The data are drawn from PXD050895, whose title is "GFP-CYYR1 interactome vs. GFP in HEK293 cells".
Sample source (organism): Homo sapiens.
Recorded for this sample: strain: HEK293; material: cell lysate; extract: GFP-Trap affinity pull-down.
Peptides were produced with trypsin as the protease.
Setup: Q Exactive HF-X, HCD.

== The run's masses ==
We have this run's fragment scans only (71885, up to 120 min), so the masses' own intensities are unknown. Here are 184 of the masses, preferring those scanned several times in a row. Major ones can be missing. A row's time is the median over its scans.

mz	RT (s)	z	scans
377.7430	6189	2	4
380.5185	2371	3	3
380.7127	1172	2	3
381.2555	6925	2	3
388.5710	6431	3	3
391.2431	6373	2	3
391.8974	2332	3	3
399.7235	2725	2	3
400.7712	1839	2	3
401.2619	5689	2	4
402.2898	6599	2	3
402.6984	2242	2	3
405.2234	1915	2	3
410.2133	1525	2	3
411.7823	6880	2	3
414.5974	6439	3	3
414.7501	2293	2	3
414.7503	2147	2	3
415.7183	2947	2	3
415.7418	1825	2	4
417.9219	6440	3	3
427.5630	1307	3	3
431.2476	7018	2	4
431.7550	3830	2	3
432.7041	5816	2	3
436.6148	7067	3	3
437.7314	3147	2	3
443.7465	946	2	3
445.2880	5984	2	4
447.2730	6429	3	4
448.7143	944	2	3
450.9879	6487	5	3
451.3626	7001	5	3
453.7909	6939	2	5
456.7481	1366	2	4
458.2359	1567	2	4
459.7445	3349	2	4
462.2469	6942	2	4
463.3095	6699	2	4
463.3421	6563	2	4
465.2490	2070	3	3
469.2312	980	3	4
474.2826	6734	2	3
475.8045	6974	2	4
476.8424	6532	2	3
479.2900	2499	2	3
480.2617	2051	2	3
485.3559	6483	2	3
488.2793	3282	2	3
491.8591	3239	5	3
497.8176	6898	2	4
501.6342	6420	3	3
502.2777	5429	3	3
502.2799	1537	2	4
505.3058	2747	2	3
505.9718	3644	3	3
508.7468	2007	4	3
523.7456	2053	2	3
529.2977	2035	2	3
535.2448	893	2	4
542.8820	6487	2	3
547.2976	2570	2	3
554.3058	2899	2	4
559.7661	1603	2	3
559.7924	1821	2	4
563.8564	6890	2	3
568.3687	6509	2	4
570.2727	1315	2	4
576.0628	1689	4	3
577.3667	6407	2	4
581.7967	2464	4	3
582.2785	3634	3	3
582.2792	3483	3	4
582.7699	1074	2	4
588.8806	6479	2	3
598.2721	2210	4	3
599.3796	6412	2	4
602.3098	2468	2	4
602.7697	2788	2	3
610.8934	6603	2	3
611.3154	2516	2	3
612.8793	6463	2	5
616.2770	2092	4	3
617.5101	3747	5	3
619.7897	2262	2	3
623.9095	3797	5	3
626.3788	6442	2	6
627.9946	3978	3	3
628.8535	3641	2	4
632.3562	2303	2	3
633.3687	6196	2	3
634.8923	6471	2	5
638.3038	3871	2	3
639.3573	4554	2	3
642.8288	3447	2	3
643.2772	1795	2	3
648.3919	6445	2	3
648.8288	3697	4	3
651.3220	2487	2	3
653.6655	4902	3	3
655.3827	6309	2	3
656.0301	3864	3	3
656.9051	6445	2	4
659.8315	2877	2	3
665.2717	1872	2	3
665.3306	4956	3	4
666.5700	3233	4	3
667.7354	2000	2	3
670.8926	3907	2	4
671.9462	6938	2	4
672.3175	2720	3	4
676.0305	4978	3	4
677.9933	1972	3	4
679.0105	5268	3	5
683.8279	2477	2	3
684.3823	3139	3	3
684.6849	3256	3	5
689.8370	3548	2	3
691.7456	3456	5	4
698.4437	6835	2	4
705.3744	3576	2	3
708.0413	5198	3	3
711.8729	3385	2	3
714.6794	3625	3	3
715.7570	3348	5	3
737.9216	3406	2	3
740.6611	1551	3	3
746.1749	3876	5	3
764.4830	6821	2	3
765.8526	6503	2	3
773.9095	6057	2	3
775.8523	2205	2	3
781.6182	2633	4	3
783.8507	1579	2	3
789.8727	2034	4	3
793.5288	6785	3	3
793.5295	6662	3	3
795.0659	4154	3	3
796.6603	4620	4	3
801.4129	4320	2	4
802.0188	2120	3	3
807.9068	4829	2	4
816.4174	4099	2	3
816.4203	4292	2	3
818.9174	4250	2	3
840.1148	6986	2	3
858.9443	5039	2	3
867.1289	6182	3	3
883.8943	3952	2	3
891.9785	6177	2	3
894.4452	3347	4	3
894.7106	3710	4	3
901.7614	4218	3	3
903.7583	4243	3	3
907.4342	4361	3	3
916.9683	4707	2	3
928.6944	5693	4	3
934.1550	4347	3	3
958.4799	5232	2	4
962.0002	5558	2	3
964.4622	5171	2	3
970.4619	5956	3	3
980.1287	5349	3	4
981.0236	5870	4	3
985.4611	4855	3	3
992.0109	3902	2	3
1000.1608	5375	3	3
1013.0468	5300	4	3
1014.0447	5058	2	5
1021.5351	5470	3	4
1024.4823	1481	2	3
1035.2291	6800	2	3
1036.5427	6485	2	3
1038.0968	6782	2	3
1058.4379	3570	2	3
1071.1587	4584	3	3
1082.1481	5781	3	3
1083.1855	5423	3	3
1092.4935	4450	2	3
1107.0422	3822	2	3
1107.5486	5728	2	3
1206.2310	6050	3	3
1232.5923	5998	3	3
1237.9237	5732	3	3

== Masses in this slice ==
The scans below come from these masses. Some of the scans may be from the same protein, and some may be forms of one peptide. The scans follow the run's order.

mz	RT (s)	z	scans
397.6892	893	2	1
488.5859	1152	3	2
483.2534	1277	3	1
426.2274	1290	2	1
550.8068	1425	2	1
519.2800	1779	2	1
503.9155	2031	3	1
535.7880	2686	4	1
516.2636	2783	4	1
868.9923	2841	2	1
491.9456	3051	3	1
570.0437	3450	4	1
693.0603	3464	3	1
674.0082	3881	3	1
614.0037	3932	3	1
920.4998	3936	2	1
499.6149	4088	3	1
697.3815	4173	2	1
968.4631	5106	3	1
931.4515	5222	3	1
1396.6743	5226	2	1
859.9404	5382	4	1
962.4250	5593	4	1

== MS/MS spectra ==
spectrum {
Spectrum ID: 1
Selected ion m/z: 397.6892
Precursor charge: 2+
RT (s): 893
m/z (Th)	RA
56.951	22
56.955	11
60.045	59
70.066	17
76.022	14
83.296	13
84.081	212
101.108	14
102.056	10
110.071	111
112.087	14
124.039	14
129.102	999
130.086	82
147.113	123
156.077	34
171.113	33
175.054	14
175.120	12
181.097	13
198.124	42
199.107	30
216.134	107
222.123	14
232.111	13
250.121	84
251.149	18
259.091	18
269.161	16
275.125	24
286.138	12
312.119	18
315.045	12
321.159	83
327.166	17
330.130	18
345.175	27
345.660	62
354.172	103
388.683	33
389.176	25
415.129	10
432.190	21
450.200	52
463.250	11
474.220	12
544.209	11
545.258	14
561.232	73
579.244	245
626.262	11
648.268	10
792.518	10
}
Candidate sequences:
1. SKEEACK (99%)
From: Trifunctional purine biosynthetic protein adenosine-3 (GART, P22102)
Assigned peaks: y1 147.11; y2 250.12; y3 321.16; y4 450.20; y5 579.24; y6++ 354.17; b2 216.13; b3 345.18; b4 474.22; b5 545.26; b6 648.27; y1-H2O 129.10; y1-NH3 130.09; y2-H2O 232.11; y4-H2O 432.19; y5-H2O 561.23; y6-NH3++ 345.66; b2-H2O 198.12; b2-NH3 199.11; b3-H2O 327.17; a1 60.05; precursor-H2O++ 388.68; precursor-NH3++ 389.18; int AC 175.05; int EE 259.09; int EEA-H2O 312.12; int EEA 330.13; imm K-NH3 84.08; imm K 101.11; imm E 102.06

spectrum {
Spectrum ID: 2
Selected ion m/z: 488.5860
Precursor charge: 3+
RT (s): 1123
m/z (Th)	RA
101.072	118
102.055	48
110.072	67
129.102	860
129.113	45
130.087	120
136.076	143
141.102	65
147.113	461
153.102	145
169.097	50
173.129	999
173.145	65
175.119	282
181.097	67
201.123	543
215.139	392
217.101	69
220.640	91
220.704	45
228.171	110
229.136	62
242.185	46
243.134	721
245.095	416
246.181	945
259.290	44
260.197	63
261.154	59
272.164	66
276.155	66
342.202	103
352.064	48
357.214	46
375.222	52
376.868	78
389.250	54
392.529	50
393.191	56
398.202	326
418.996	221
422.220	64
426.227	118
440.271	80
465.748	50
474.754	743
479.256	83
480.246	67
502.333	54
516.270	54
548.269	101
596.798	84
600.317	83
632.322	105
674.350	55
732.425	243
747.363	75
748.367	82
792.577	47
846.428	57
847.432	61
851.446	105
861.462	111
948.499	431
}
Candidate sequences:
1. TVAPM[+15.9949]PPAQDHKR (99%)
From: Trifunctional purine biosynthetic protein adenosine-3 (GART, P22102)
Assigned peaks: y1 175.12; y3 440.27; y3++ 220.64; y7 851.45; y7++ 426.23; y8 948.50; y8++ 474.75; y9++ 548.27; y10++ 596.80; y10+++ 398.20; y11++ 632.32; b2 201.12; b3 272.16; y8-H2O++ 465.75; y9-CH4SO++ 516.27; y11-CH4SO++ 600.32; a2 173.13; imm Q 101.07; imm H 110.07; imm R 129.11

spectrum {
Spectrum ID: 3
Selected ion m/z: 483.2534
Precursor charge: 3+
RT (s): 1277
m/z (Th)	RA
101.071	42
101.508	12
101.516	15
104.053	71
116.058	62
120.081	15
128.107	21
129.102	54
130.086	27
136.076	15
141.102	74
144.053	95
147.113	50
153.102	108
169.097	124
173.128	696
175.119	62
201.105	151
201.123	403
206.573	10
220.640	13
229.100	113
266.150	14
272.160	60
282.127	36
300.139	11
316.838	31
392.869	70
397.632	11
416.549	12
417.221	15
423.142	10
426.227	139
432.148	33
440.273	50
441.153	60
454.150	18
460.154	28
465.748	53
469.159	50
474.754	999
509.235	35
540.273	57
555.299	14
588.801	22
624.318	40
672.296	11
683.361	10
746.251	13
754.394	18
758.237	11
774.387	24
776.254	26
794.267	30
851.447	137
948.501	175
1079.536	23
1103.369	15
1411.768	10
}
Compared with scan 2, the neutral mass is about 16.00 Da lighter. Shared peaks include scan 2's b3, y1, y3, y3++, y7, y7++, y8 and y8++. Moved by the same mass, divided by the ion's charge: scan 2's y9++ to 540.27, y10++ to 588.80, y10+++ to 392.87, y11++ to 624.32.
Candidate sequences:
1. TVAPMPPAQDHKR (99%)
From: Trifunctional purine biosynthetic protein adenosine-3 (GART, P22102)
Assigned peaks: y1 175.12; y3 440.27; y3++ 220.64; y4 555.30; y5 683.36; y6 754.39; y7 851.45; y7++ 426.23; y8 948.50; y8++ 474.75; y9 1079.54; y9++ 540.27; y10++ 588.80; y10+++ 392.87; y11++ 624.32; y11+++ 416.55; b2 201.12; b3 272.16; y7-H2O++ 417.22; y8-H2O++ 465.75; a2 173.13; int AP-CO 141.10; int AP 169.10; int PM-CO 201.11; int PM 229.10; int PPA 266.15; int APM 300.14; int PPAQD 509.24; imm Q 101.07; imm M 104.05

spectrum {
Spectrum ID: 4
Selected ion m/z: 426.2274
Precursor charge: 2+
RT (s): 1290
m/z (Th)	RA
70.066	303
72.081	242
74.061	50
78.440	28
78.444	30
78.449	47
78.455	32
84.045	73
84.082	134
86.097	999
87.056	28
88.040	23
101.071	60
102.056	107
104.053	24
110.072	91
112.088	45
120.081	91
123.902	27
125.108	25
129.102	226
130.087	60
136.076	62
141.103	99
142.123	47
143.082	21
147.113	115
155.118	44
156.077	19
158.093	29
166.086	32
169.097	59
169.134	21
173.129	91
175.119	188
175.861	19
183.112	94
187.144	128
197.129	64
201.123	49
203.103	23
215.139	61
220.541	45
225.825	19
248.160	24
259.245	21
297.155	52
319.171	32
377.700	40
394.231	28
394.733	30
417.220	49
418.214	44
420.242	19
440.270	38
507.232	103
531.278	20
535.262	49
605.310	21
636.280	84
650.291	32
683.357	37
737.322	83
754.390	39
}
Candidate sequences:
1. PAQDHKR (35%)
2. another sequence or form (65%)
From: Trifunctional purine biosynthetic protein adenosine-3 (GART, P22102), if the peptide is right
Assigned peaks: y1 175.12; y3 440.27; y5 683.36; y6 754.39; y6++ 377.70; b2 169.10; b3 297.16; y1-NH3 158.09; a2 141.10; precursor-H2O++ 417.22; imm P 70.07; imm Q-NH3 84.05; imm K-NH3 84.08; imm D 88.04; imm Q 101.07; imm H 110.07; imm R-NH3 112.09

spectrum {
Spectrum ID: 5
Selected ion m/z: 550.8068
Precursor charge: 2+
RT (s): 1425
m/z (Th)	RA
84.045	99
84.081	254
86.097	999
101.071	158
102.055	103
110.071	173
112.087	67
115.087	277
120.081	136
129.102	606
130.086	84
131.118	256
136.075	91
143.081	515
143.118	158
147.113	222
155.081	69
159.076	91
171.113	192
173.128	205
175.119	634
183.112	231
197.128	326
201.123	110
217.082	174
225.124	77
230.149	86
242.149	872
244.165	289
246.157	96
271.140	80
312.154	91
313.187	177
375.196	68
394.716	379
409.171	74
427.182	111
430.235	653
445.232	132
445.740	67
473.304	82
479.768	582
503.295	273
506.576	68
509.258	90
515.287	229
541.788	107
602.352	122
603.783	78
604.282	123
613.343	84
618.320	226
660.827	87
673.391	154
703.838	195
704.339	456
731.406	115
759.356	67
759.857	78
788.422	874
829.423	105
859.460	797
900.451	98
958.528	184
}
Candidate sequences:
1. AAVAGLDKAER (99%)
From: Trifunctional purine biosynthetic protein adenosine-3 (GART, P22102)
Assigned peaks: y1 175.12; y3 375.20; y4 503.30; y5 618.32; y6 731.41; y7 788.42; y7++ 394.72; y8 859.46; y8++ 430.24; y9 958.53; y9++ 479.77; y10++ 515.29; b2 143.08; b3 242.15; b4 313.19; a2 115.09; int AV-CO 143.12; int AV 171.11; imm E-H2O 84.05; imm K-NH3 84.08; imm L/I 86.10; imm E 102.06; imm R-NH3 112.09

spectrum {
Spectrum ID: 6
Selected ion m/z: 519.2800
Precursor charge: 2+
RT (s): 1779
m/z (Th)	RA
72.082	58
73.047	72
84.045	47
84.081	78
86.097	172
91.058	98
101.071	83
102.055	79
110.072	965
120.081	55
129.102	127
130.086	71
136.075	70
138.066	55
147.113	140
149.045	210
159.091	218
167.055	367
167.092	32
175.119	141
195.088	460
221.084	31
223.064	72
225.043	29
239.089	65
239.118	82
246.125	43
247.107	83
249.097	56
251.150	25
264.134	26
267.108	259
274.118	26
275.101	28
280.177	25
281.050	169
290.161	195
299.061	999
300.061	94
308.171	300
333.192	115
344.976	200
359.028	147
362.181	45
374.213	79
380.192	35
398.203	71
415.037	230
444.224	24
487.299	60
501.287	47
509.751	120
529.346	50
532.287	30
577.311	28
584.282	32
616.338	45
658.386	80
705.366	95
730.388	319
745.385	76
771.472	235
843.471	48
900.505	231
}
Candidate sequences:
1. HGIPTAQWK (99%)
From: Trifunctional purine biosynthetic protein adenosine-3 (GART, P22102)
Assigned peaks: y1 147.11; y2 333.19; y4 532.29; y6 730.39; y7 843.47; b2 195.09; b3 308.17; b6 577.31; b7 705.37; y1-H2O 129.10; y1-NH3 130.09; y3-NH3 444.22; b3-H2O 290.16; a2 167.09; a3 280.18; int PTAQ 398.20; int PTAQW 584.28; imm Q-NH3 84.05; imm K-NH3 84.08; imm L/I 86.10; imm Q 101.07; imm H 110.07; imm W 159.09

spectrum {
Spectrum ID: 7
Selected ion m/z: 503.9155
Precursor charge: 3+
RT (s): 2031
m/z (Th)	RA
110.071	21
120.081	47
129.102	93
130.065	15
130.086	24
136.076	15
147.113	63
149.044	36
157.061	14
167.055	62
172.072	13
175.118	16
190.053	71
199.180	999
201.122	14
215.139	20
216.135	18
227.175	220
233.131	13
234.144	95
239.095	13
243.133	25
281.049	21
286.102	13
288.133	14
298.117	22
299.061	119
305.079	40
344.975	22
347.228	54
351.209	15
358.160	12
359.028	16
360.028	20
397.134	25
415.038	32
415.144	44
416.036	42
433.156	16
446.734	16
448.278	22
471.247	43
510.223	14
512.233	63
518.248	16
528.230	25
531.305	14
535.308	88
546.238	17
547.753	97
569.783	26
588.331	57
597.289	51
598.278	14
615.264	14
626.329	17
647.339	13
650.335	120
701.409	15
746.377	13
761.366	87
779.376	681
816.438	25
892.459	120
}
Candidate sequences:
1. NGSLTN[+0.9840]HFSFEKK (35%)
2. another sequence or form (65%)
From: Trifunctional purine biosynthetic protein adenosine-3 (GART, P22102), if the peptide is right
Assigned peaks: y1 147.11; y9++ 569.78; y10++ 626.33; b2 172.07; y1-H2O 129.10; y1-NH3 130.09; imm H 110.07; imm F 120.08

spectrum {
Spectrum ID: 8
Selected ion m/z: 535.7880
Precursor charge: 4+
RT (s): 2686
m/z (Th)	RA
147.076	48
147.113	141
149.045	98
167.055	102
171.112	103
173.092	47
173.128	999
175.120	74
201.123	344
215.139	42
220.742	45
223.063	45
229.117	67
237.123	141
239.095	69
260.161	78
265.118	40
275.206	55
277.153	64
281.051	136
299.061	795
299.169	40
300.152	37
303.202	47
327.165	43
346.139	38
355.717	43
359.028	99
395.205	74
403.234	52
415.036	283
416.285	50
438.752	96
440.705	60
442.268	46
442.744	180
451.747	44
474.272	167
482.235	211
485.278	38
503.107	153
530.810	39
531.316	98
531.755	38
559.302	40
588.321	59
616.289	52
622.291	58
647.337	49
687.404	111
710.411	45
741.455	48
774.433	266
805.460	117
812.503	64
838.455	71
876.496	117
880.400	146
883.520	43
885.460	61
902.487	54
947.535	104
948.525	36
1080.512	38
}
Candidate sequences:
1. SLTYKESGVDIAAGNM[+15.9949]LVKK (90%)
From: Trifunctional purine biosynthetic protein adenosine-3 (GART, P22102)
Assigned peaks: y1 147.11; y2 275.21; y7 805.46; y7++ 403.23; y8 876.50; y8++ 438.75; y9 947.54; y9++ 474.27; y10++ 530.81; y11++ 588.32; y16++ 838.46; y16+++ 559.30; y18+++ 647.34; b2 201.12; b10 1080.51; y8-CH4SO 812.50; y9-CH4SO++ 442.27; b10-H2O++ 531.76; a2 173.13; int DIA 300.15

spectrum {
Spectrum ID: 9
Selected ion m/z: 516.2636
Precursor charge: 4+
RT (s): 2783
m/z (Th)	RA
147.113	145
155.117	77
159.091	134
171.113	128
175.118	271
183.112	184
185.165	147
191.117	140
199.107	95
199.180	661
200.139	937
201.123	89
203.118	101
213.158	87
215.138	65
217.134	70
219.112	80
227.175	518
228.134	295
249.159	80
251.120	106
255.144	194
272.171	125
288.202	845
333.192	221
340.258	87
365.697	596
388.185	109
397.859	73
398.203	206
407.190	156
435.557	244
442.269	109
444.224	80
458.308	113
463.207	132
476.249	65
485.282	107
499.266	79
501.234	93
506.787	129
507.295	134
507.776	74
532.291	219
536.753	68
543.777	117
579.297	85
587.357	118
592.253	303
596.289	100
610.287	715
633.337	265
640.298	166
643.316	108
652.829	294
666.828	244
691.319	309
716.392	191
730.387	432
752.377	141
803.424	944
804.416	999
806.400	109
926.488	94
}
Relative to scan 6, the neutral mass is about 1024.48 Da heavier. Shared peaks include scan 6's y1, y2, y4 and y6.
Candidate sequences:
1. FAKEFMDRHGIPTAQWK (99%)
From: Trifunctional purine biosynthetic protein adenosine-3 (GART, P22102)
Assigned peaks: y1 147.11; y2 333.19; y4 532.29; y5 633.34; y6 730.39; y6++ 365.70; b2 219.11; b4 476.25; b9+++ 388.19; b10++ 610.29; b10+++ 407.19; b11++ 666.83; y3-NH3 444.22; a2 191.12; int PTAQ 398.20; imm W 159.09

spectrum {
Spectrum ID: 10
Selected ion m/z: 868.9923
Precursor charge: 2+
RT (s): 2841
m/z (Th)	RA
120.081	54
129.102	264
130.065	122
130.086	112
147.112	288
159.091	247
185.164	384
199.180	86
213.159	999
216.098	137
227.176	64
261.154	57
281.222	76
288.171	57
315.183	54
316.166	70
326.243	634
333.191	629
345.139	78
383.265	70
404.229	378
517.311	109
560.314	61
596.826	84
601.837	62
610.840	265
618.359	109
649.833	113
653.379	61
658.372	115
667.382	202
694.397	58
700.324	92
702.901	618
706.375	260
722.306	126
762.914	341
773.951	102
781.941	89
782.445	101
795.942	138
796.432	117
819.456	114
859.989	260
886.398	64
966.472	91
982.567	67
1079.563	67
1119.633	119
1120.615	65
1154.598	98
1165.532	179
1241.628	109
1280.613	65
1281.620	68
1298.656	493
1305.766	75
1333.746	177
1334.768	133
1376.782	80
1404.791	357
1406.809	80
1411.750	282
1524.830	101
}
Candidate sequences:
1. VLIIGSGGREHTLAWK (99%)
From: Trifunctional purine biosynthetic protein adenosine-3 (GART, P22102)
Assigned peaks: y1 147.11; y2 333.19; y3 404.23; y4 517.31; y5 618.36; y10 1154.60; y11 1241.63; y12 1298.66; y12++ 649.83; y13 1411.75; y13++ 706.38; y14 1524.83; y14++ 762.91; y15++ 819.46; b2 213.16; b3 326.24; b10 982.57; b11 1119.63; b11++ 560.31; b12++ 610.84; b13 1333.75; b13++ 667.38; b14 1404.79; b14++ 702.90; b15++ 795.94; y1-H2O 129.10; y1-NH3 130.09; y2-H2O 315.18; y2-NH3 316.17; y9-H2O 1079.56; y12-NH3 1281.62; b12-H2O++ 601.84; b13-H2O++ 658.37; a2 185.16; a13 1305.77; precursor-H2O++ 859.99; int LI-CO 199.18; int LI 227.18; imm W 159.09

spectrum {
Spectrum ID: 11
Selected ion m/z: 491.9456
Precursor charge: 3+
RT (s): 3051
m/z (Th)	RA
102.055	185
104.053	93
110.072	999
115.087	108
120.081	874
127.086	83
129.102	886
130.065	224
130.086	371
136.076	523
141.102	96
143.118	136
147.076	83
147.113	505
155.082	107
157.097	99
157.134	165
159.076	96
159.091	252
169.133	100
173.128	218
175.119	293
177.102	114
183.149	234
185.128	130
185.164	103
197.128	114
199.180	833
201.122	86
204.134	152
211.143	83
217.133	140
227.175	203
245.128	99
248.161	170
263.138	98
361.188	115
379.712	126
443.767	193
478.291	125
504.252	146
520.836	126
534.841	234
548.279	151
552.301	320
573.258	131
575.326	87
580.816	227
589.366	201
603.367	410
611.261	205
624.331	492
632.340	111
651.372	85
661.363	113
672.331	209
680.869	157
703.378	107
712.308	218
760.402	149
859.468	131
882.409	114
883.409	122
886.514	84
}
Candidate sequences:
1. ILSGPFVQKWNGK (99%)
From: Trifunctional purine biosynthetic protein adenosine-3 (GART, P22102)
Assigned peaks: y1 147.11; y2 204.13; y4 504.25; y5 632.34; y6 760.40; y7 859.47; y9++ 552.30; y10++ 580.82; y11++ 624.33; y12++ 680.87; b2 227.18; y1-H2O 129.10; y1-NH3 130.09; a2 199.18; imm F 120.08; imm W 159.09

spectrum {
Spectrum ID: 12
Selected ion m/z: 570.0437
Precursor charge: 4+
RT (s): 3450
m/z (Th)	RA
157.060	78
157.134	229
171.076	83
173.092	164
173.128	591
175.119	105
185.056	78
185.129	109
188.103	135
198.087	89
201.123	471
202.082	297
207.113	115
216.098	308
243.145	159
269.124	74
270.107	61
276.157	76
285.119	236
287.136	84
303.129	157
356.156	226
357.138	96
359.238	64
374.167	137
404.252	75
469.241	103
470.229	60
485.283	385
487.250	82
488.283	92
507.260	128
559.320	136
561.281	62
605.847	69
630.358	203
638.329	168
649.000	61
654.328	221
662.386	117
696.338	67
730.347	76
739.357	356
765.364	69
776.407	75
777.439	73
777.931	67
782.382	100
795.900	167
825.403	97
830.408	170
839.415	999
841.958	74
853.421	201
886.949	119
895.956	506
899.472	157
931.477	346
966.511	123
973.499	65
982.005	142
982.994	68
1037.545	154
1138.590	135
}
Candidate sequences:
1. ISNTAISISDHTALAQFCKEK (99%)
From: Trifunctional purine biosynthetic protein adenosine-3 (GART, P22102)
Assigned peaks: y2 276.16; y3 404.25; y4 507.26; y5 654.33; y6 782.38; y7 853.42; y8 966.51; y9 1037.55; y10 1138.59; y11++ 638.33; y13++ 739.36; y14++ 795.90; y15++ 839.42; y16++ 895.96; y17++ 931.48; y18++ 982.01; b2 201.12; b5 487.25; y6-NH3 765.36; y13-H2O++ 730.35; y15-H2O++ 830.41; y16-H2O++ 886.95; y18-NH3++ 973.50; b5-H2O 469.24; b5-NH3 470.23; b11-H2O++ 561.28; a2 173.13; int AI-CO 157.13; int TA 173.09; int AI 185.13; int NT-CO 188.10; int NT-H2O 198.09; int SN 202.08; int NT 216.10; int NTA-H2O 269.12; int SNT-H2O 285.12; int NTA 287.14; int SNT 303.13; int SNTA 374.17

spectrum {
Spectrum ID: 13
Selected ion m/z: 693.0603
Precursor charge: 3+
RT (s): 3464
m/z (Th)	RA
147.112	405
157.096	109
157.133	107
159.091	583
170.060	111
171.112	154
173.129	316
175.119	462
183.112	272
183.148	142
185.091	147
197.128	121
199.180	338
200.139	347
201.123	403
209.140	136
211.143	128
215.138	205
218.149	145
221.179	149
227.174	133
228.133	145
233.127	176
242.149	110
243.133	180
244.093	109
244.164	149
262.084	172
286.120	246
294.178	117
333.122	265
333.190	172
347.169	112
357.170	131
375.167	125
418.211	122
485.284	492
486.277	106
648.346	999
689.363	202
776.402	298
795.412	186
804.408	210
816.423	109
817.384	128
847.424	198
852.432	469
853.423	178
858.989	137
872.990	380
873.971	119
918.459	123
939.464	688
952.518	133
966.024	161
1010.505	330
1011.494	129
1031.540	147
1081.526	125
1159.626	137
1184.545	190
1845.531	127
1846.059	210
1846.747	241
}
Relative to scan 10, the neutral mass is about 340.19 Da heavier. The peaks in common include scan 10's y1 and y2. Shifted by that mass, divided by the ion's charge: scan 10's b14++ to 872.99 (b17++ here), b15++ to 966.02 (b18++ here).
Candidate sequences:
1. [+42.0106]-AARVLIIGSGGREHTLAWK (60%)
2. another sequence or form (40%)
From: Trifunctional purine biosynthetic protein adenosine-3 (GART, P22102), if the peptide is right
Assigned peaks: y1 147.11; y2 333.19; b2 185.09; b17++ 872.99; b18++ 966.02; a2 157.10; imm W 159.09

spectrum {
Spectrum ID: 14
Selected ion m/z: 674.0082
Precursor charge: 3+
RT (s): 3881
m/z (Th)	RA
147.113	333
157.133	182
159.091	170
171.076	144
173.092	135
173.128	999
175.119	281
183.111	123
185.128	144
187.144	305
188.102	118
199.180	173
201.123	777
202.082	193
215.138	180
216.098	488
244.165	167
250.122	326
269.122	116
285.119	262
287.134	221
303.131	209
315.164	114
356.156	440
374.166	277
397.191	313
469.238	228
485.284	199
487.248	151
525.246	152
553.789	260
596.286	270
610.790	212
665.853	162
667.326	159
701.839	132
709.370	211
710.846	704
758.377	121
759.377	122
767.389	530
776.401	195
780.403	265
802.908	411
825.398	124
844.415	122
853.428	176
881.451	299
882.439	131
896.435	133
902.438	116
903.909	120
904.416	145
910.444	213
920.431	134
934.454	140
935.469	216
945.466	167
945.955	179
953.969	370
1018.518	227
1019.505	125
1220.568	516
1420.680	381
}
Relative to scan 12, the neutral mass is about 257.14 Da lighter. Recurring here: that scan's b2 and b5. Moved by the same mass: that scan's y3 to 147.11 (y1 here), y4 to 250.12 (y2 here), y5 to 397.19 (y3 here), y6 to 525.25 (y4 here), y7 to 596.29 (y5 here).
Candidate sequences:
1. ISNTAISISDHTALAQFCK (99%)
From: Trifunctional purine biosynthetic protein adenosine-3 (GART, P22102)
Assigned peaks: y1 147.11; y2 250.12; y3 397.19; y4 525.25; y5 596.29; y6 709.37; y7 780.40; y8 881.45; y9 1018.52; y11 1220.57; y11++ 610.79; y12++ 667.33; y13 1420.68; y13++ 710.85; y14++ 767.39; y15++ 802.91; y16++ 853.43; y17++ 910.44; y18++ 953.97; b2 201.12; b3 315.16; b5 487.25; y13-H2O++ 701.84; y14-H2O++ 758.38; y16-H2O++ 844.42; y18-NH3++ 945.47; b2-H2O 183.11; b5-H2O 469.24; a2 173.13; int AI-CO 157.13; int TA 173.09; int AI 185.13; int NT-CO 188.10; int SN 202.08; int NT 216.10; int NTA-H2O 269.12; int SNT-H2O 285.12; int NTA 287.13; int SNT 303.13; int SNTA 374.17

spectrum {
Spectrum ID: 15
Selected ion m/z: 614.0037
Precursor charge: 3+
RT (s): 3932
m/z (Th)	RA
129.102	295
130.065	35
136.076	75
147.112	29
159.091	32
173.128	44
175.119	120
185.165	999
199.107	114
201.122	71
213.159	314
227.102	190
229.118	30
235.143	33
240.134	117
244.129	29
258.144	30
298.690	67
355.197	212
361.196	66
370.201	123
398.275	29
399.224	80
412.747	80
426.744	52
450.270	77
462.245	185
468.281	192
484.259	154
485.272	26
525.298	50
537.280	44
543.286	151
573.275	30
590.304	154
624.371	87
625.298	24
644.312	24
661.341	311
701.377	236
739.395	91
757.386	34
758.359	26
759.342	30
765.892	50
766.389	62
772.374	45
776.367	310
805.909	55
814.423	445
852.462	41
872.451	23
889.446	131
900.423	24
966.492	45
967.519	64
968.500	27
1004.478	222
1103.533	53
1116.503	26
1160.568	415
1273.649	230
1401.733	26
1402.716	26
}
Candidate sequences:
1. VLPEKLGVDLDAQTWR (99%)
From: Trifunctional purine biosynthetic protein adenosine-3 (GART, P22102)
Assigned peaks: y1 175.12; y2 361.20; y3 462.25; y4 590.30; y5 661.34; y6 776.37; y7 889.45; y8 1004.48; y10 1160.57; y11 1273.65; y12 1401.73; y12++ 701.38; y13++ 765.89; y14++ 814.42; y14+++ 543.29; b2 213.16; y4-NH3 573.28; y5-NH3 644.31; y6-H2O 758.36; y6-NH3 759.34; y13-NH3++ 757.39; y14-NH3++ 805.91; a2 185.17; int PE-CO 199.11; int DL-CO 201.12; int PE 227.10; int DL 229.12; int EK-H2O 240.13; int EK 258.14; int PEK 355.20; int KLGV 398.28; int LPEK 468.28; int PEKLG 525.30; int PEKLGV 624.37; imm W 159.09; y13++ M+1 766.39

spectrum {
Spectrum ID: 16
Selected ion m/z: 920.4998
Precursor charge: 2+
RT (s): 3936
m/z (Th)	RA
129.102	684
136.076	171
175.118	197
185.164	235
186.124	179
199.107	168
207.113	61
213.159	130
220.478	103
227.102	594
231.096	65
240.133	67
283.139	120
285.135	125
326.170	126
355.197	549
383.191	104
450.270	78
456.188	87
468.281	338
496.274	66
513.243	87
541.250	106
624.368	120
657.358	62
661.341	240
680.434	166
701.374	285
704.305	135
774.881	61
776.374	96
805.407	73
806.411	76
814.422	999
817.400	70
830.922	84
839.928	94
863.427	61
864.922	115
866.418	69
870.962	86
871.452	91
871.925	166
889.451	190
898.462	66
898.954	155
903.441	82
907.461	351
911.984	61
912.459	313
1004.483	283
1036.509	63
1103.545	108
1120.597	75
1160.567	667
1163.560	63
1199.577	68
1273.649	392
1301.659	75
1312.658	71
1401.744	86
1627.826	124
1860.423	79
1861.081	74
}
The same neutral mass as scan 15, at another charge and at about the same time. Recurring here: scan 15's y6, y7, y8, y10, y11, y12, y12++ and y14++.
Candidate sequences:
1. VLPEKLGVDLDAQTWR (99%)
From: Trifunctional purine biosynthetic protein adenosine-3 (GART, P22102)
Assigned peaks: y1 175.12; y5 661.34; y6 776.37; y7 889.45; y8 1004.48; y9 1103.55; y10 1160.57; y11 1273.65; y12 1401.74; y12++ 701.37; y14 1627.83; y14++ 814.42; y15++ 870.96; b2 213.16; b6 680.43; a2 185.16; precursor-NH3++ 911.98; int PE-CO 199.11; int PE 227.10; int PEK 355.20; int LPEK 468.28; int PEKLGV 624.37

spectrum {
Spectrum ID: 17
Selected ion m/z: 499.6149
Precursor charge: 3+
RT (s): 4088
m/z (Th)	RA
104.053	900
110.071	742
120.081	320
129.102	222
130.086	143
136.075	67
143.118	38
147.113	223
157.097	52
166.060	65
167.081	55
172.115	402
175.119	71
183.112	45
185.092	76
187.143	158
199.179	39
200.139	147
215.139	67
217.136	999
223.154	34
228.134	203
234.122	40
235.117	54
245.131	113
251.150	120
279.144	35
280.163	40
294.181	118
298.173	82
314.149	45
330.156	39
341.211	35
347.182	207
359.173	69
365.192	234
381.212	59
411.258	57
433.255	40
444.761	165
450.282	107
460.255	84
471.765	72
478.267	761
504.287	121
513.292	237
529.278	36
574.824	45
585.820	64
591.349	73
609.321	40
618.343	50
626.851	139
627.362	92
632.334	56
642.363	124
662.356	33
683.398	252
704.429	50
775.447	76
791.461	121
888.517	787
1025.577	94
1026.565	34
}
Candidate sequences:
1. MLNIHPSLLPSFK (99%)
From: Trifunctional purine biosynthetic protein adenosine-3 (GART, P22102)
Assigned peaks: y1 147.11; y2 294.18; y3 381.21; y4 478.27; y5 591.35; y6 704.43; y7 791.46; y8 888.52; y8++ 444.76; y9 1025.58; y9++ 513.29; y11++ 626.85; y12++ 683.40; b2 245.13; b3 359.17; b5 609.32; y1-H2O 129.10; y1-NH3 130.09; y4-H2O 460.26; y9-H2O++ 504.29; y11-NH3++ 618.34; a2 217.14; int PS-CO 157.10; int PS-H2O 167.08; int PS 185.09; int LN-CO 200.14; int IH-CO 223.15; int LN 228.13; int HP 235.12; int IH 251.15; int PSL-H2O 280.16; int PSL 298.17; int NIH 365.19; int PSLL 411.26; imm M 104.05; imm H 110.07; imm F 120.08

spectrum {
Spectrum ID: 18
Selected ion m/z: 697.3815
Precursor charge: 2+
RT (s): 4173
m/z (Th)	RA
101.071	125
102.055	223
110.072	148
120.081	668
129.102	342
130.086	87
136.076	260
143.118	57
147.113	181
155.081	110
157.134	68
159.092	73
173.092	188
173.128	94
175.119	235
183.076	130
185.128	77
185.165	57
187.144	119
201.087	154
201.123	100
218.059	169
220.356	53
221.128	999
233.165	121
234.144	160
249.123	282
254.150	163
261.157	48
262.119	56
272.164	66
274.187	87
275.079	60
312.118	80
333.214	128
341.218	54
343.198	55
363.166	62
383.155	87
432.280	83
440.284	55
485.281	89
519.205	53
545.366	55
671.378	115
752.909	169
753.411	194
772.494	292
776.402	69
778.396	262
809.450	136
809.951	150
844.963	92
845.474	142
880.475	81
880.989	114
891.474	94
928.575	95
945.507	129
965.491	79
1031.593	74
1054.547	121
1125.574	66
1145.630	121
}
Candidate sequences:
1. TFNCGVGAVLVVSK (99%)
From: Trifunctional purine biosynthetic protein adenosine-3 (GART, P22102)
Assigned peaks: y1 147.11; y2 234.14; y3 333.21; y4 432.28; y5 545.37; y8 772.49; y10 928.58; y11 1031.59; y12 1145.63; b2 249.12; b3 363.17; y1-H2O 129.10; y1-NH3 130.09; a2 221.13; int NCG 275.08; int GAVL 341.22; imm F 120.08

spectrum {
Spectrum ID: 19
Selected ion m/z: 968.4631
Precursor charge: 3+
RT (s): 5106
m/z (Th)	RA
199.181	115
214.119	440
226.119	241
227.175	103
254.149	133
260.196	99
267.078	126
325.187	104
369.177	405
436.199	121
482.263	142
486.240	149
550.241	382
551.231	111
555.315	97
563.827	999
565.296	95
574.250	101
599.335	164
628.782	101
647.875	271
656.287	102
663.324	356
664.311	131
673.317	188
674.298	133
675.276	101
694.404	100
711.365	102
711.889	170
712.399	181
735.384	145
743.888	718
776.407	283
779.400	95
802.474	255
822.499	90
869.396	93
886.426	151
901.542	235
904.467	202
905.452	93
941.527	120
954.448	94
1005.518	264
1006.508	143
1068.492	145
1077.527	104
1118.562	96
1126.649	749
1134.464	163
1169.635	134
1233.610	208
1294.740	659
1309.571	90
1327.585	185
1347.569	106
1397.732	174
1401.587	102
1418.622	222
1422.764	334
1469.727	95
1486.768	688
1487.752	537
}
Candidate sequences:
1. LLEGDGGPNTGGM[+15.9949]GAYCPAPQVSNDLLLK (90%)
From: Trifunctional purine biosynthetic protein adenosine-3 (GART, P22102)
Assigned peaks: y2 260.20; y7 802.47; y8 901.54; y10 1126.65; y10++ 563.83; y11++ 599.34; y12 1294.74; y12++ 647.88; y13 1397.73; b2 227.18; b10 954.45; b12 1068.49; y10-NH3++ 555.32; a2 199.18; int PQV 325.19

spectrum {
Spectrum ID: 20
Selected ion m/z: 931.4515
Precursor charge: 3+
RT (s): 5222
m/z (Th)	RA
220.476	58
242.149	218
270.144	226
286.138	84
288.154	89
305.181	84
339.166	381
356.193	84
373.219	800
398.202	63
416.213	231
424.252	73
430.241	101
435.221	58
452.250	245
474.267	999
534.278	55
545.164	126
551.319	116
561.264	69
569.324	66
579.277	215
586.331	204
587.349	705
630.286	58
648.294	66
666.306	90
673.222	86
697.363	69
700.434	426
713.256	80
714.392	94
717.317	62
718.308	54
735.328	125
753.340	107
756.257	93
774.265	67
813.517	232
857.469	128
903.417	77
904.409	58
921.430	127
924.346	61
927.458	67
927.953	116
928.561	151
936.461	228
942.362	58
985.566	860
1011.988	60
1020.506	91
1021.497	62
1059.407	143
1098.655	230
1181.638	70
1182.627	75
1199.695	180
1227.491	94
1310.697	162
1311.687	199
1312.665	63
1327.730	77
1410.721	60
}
Candidate sequences:
1. SSLQYSSPAPDGCGDQTLGDLLLTPTR (99%)
From: Trifunctional purine biosynthetic protein adenosine-3 (GART, P22102)
Assigned peaks: y3 373.22; y4 474.27; y5 587.35; y6 700.43; y7 813.52; y9 985.57; y10 1098.66; y11 1199.70; y18++ 936.46; y20++ 1020.51; b3 288.15; b4 416.21; b5 579.28; b6 666.31; b7 753.34; b9 921.43; y3-NH3 356.19; y18-H2O++ 927.46; y18-NH3++ 927.95; y20-NH3++ 1011.99; b3-H2O 270.14; b4-H2O 398.20; b5-H2O 561.26; b6-H2O 648.29; b7-H2O 735.33; b9-H2O 903.42; b9-NH3 904.41; int LQ 242.15; int LGD 286.14; int PDGCGD 545.16

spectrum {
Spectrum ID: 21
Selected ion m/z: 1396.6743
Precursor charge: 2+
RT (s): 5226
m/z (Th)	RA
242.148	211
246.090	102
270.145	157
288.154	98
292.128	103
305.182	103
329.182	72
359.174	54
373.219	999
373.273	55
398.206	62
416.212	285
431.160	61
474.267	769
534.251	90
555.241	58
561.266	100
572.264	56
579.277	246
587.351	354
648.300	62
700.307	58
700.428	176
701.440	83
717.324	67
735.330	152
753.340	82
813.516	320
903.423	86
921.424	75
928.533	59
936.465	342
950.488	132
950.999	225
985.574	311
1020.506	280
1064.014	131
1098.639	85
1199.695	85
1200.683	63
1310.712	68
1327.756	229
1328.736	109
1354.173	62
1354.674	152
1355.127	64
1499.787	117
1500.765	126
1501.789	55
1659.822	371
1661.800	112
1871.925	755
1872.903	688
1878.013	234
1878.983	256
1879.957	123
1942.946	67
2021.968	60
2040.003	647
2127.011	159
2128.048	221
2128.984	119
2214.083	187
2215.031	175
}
The same neutral mass as scan 20, at another charge and at about the same time. Recurring here: scan 20's y5, y6, y7, y9, y10, y11, y18++ and y20++.
Candidate sequences:
1. SSLQYSSPAPDGCGDQTLGDLLLTPTR (99%)
From: Trifunctional purine biosynthetic protein adenosine-3 (GART, P22102)
Assigned peaks: y3 373.22; y4 474.27; y5 587.35; y6 700.43; y7 813.52; y8 928.53; y9 985.57; y10 1098.64; y11 1199.70; y12 1327.76; y14 1499.79; y16 1659.82; y18 1871.93; y18++ 936.47; y19 1942.95; y20 2040.00; y20++ 1020.51; y21 2127.01; y21++ 1064.01; y22 2214.08; b3 288.15; b4 416.21; b5 579.28; b7 753.34; b9 921.42; y12-NH3 1310.71; y20-H2O 2021.97; b3-H2O 270.15; b4-H2O 398.21; b5-H2O 561.27; b6-H2O 648.30; b7-H2O 735.33; b9-H2O 903.42; int LQ 242.15; int QY 292.13; int SLQ 329.18

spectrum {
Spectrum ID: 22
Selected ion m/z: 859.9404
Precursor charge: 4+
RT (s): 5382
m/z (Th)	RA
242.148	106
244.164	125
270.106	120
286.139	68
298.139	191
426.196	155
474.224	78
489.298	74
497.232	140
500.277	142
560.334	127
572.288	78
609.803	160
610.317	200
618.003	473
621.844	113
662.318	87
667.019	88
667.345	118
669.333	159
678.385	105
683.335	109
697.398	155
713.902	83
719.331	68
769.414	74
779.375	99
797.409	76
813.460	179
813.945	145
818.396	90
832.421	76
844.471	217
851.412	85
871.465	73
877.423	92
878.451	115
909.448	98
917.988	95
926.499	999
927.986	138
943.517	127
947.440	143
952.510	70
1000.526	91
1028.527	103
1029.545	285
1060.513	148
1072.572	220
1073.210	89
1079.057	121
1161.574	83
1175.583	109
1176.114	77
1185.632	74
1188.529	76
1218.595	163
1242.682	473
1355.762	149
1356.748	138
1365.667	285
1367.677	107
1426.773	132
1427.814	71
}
Candidate sequences:
1. GYPGDYTKGVEITGFPEAQALGLEVFHAGTALK (90%)
From: Trifunctional purine biosynthetic protein adenosine-3 (GART, P22102)
Assigned peaks: y5 489.30; y6 560.33; y7 697.40; y8 844.47; y9 943.52; y10 1072.57; y12 1242.68; y12++ 621.84; y13 1355.76; y13++ 678.39; y14++ 713.90; y16++ 813.46; y18++ 926.50; y18+++ 618.00; y19+++ 667.02; y20++ 1028.53; y21++ 1079.06; y15-NH3++ 769.41; y18-NH3++ 917.99; int ALG 242.15; int PGD 270.11; int GVE 286.14; int PEA 298.14; int PEAQ 426.20; int PEAQA 497.23; int PEAQAL 610.32

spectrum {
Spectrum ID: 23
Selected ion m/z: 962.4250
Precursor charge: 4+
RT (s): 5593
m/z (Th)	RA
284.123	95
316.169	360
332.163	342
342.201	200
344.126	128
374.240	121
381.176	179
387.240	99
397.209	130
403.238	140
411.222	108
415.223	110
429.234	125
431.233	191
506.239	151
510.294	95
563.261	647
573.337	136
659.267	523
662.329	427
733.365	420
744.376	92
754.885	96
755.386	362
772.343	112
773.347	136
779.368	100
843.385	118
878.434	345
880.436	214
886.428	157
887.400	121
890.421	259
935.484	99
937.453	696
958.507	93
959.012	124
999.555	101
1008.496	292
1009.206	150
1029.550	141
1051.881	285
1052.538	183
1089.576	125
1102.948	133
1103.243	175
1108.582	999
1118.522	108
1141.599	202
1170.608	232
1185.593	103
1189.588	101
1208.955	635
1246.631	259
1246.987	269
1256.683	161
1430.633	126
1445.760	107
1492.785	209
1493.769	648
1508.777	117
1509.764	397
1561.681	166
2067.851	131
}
Candidate sequences:
1. ACGKAGCALLGGET[-18.0106]AEM[+15.9949]PDMYPPGEYDLAGFAVGAMER (10%)
2. ACGKAGCALLGGE[-18.0106]TAEM[+15.9949]PDMYPPGEYDLAGFAVGAMER (10%)
3. ACGKAGCALLGGETAE[-18.0106]M[+15.9949]PDMYPPGEYDLAGFAVGAMER (10%)
4. ACGKAGCALLGGE[-18.0106]TAEMPDM[+15.9949]YPPGEYDLAGFAVGAMER (5%)
5. another sequence or form (65%)
These differ only in where the modification sits.
From: Trifunctional purine biosynthetic protein adenosine-3 (GART, P22102), if the peptide is right
Assigned peaks (top candidate): y4 506.24; y5 563.26; y6 662.33; y7 733.37; y8 880.44; y9 937.45; y10 1008.50; y17++ 890.42; b17 1561.68; b21 2067.85; b17-H2O++ 772.34; int ET[-18.0106]A 284.12; int PDM 344.13; int PPGE 381.18; int PPGEYD 659.27

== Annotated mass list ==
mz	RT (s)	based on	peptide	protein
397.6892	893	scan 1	SKEEACK	GART
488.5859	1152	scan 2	TVAPM[+15.9949]PPAQDHKR	GART
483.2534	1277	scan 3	TVAPMPPAQDHKR	GART
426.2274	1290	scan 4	PAQDHKR (only a guess)	GART, if the peptide is right
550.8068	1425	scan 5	AAVAGLDKAER	GART
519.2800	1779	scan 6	HGIPTAQWK	GART
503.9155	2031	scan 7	NGSLTN[+0.9840]HFSFEKK (only a guess)	GART, if the peptide is right
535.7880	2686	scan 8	SLTYKESGVDIAAGNM[+15.9949]LVKK	GART
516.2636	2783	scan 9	FAKEFMDRHGIPTAQWK	GART
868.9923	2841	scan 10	VLIIGSGGREHTLAWK	GART
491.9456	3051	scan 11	ILSGPFVQKWNGK	GART
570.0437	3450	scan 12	ISNTAISISDHTALAQFCKEK	GART
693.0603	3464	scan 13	[+42.0106]-AARVLIIGSGGREHTLAWK (uncertain)	GART, if the peptide is right
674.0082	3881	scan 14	ISNTAISISDHTALAQFCK	GART
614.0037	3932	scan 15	VLPEKLGVDLDAQTWR	GART
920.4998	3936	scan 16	VLPEKLGVDLDAQTWR	GART
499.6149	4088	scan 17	MLNIHPSLLPSFK	GART
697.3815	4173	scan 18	TFNCGVGAVLVVSK	GART
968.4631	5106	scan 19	LLEGDGGPNTGGM[+15.9949]GAYCPAPQVSNDLLLK	GART
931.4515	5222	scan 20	SSLQYSSPAPDGCGDQTLGDLLLTPTR	GART
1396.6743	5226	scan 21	SSLQYSSPAPDGCGDQTLGDLLLTPTR	GART
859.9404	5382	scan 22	GYPGDYTKGVEITGFPEAQALGLEVFHAGTALK	GART
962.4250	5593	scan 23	ACGKAGCALLGGET[-18.0106]AEM[+15.9949]PDMYPPGEYDLAGFAVGAMER (only a guess)	GART, if the peptide is right

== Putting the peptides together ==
- Scans 1, 2, 3, 5, 6, 8, 9, 10, 11, 12, 14, 15, 16, 17, 18, 19, 20, 21 and 22: 16 peptides of Trifunctional purine biosynthetic protein adenosine-3 (GART, P22102). These scans cover residues 5-20, 45-65, 109-125, 163-169, 208-249, 343-375, 434-453, 634-660, 693-708, 730-743, 845-855 and 898-923 of its 1010 residues. Scans 4, 7, 13 and 23 may belong here too.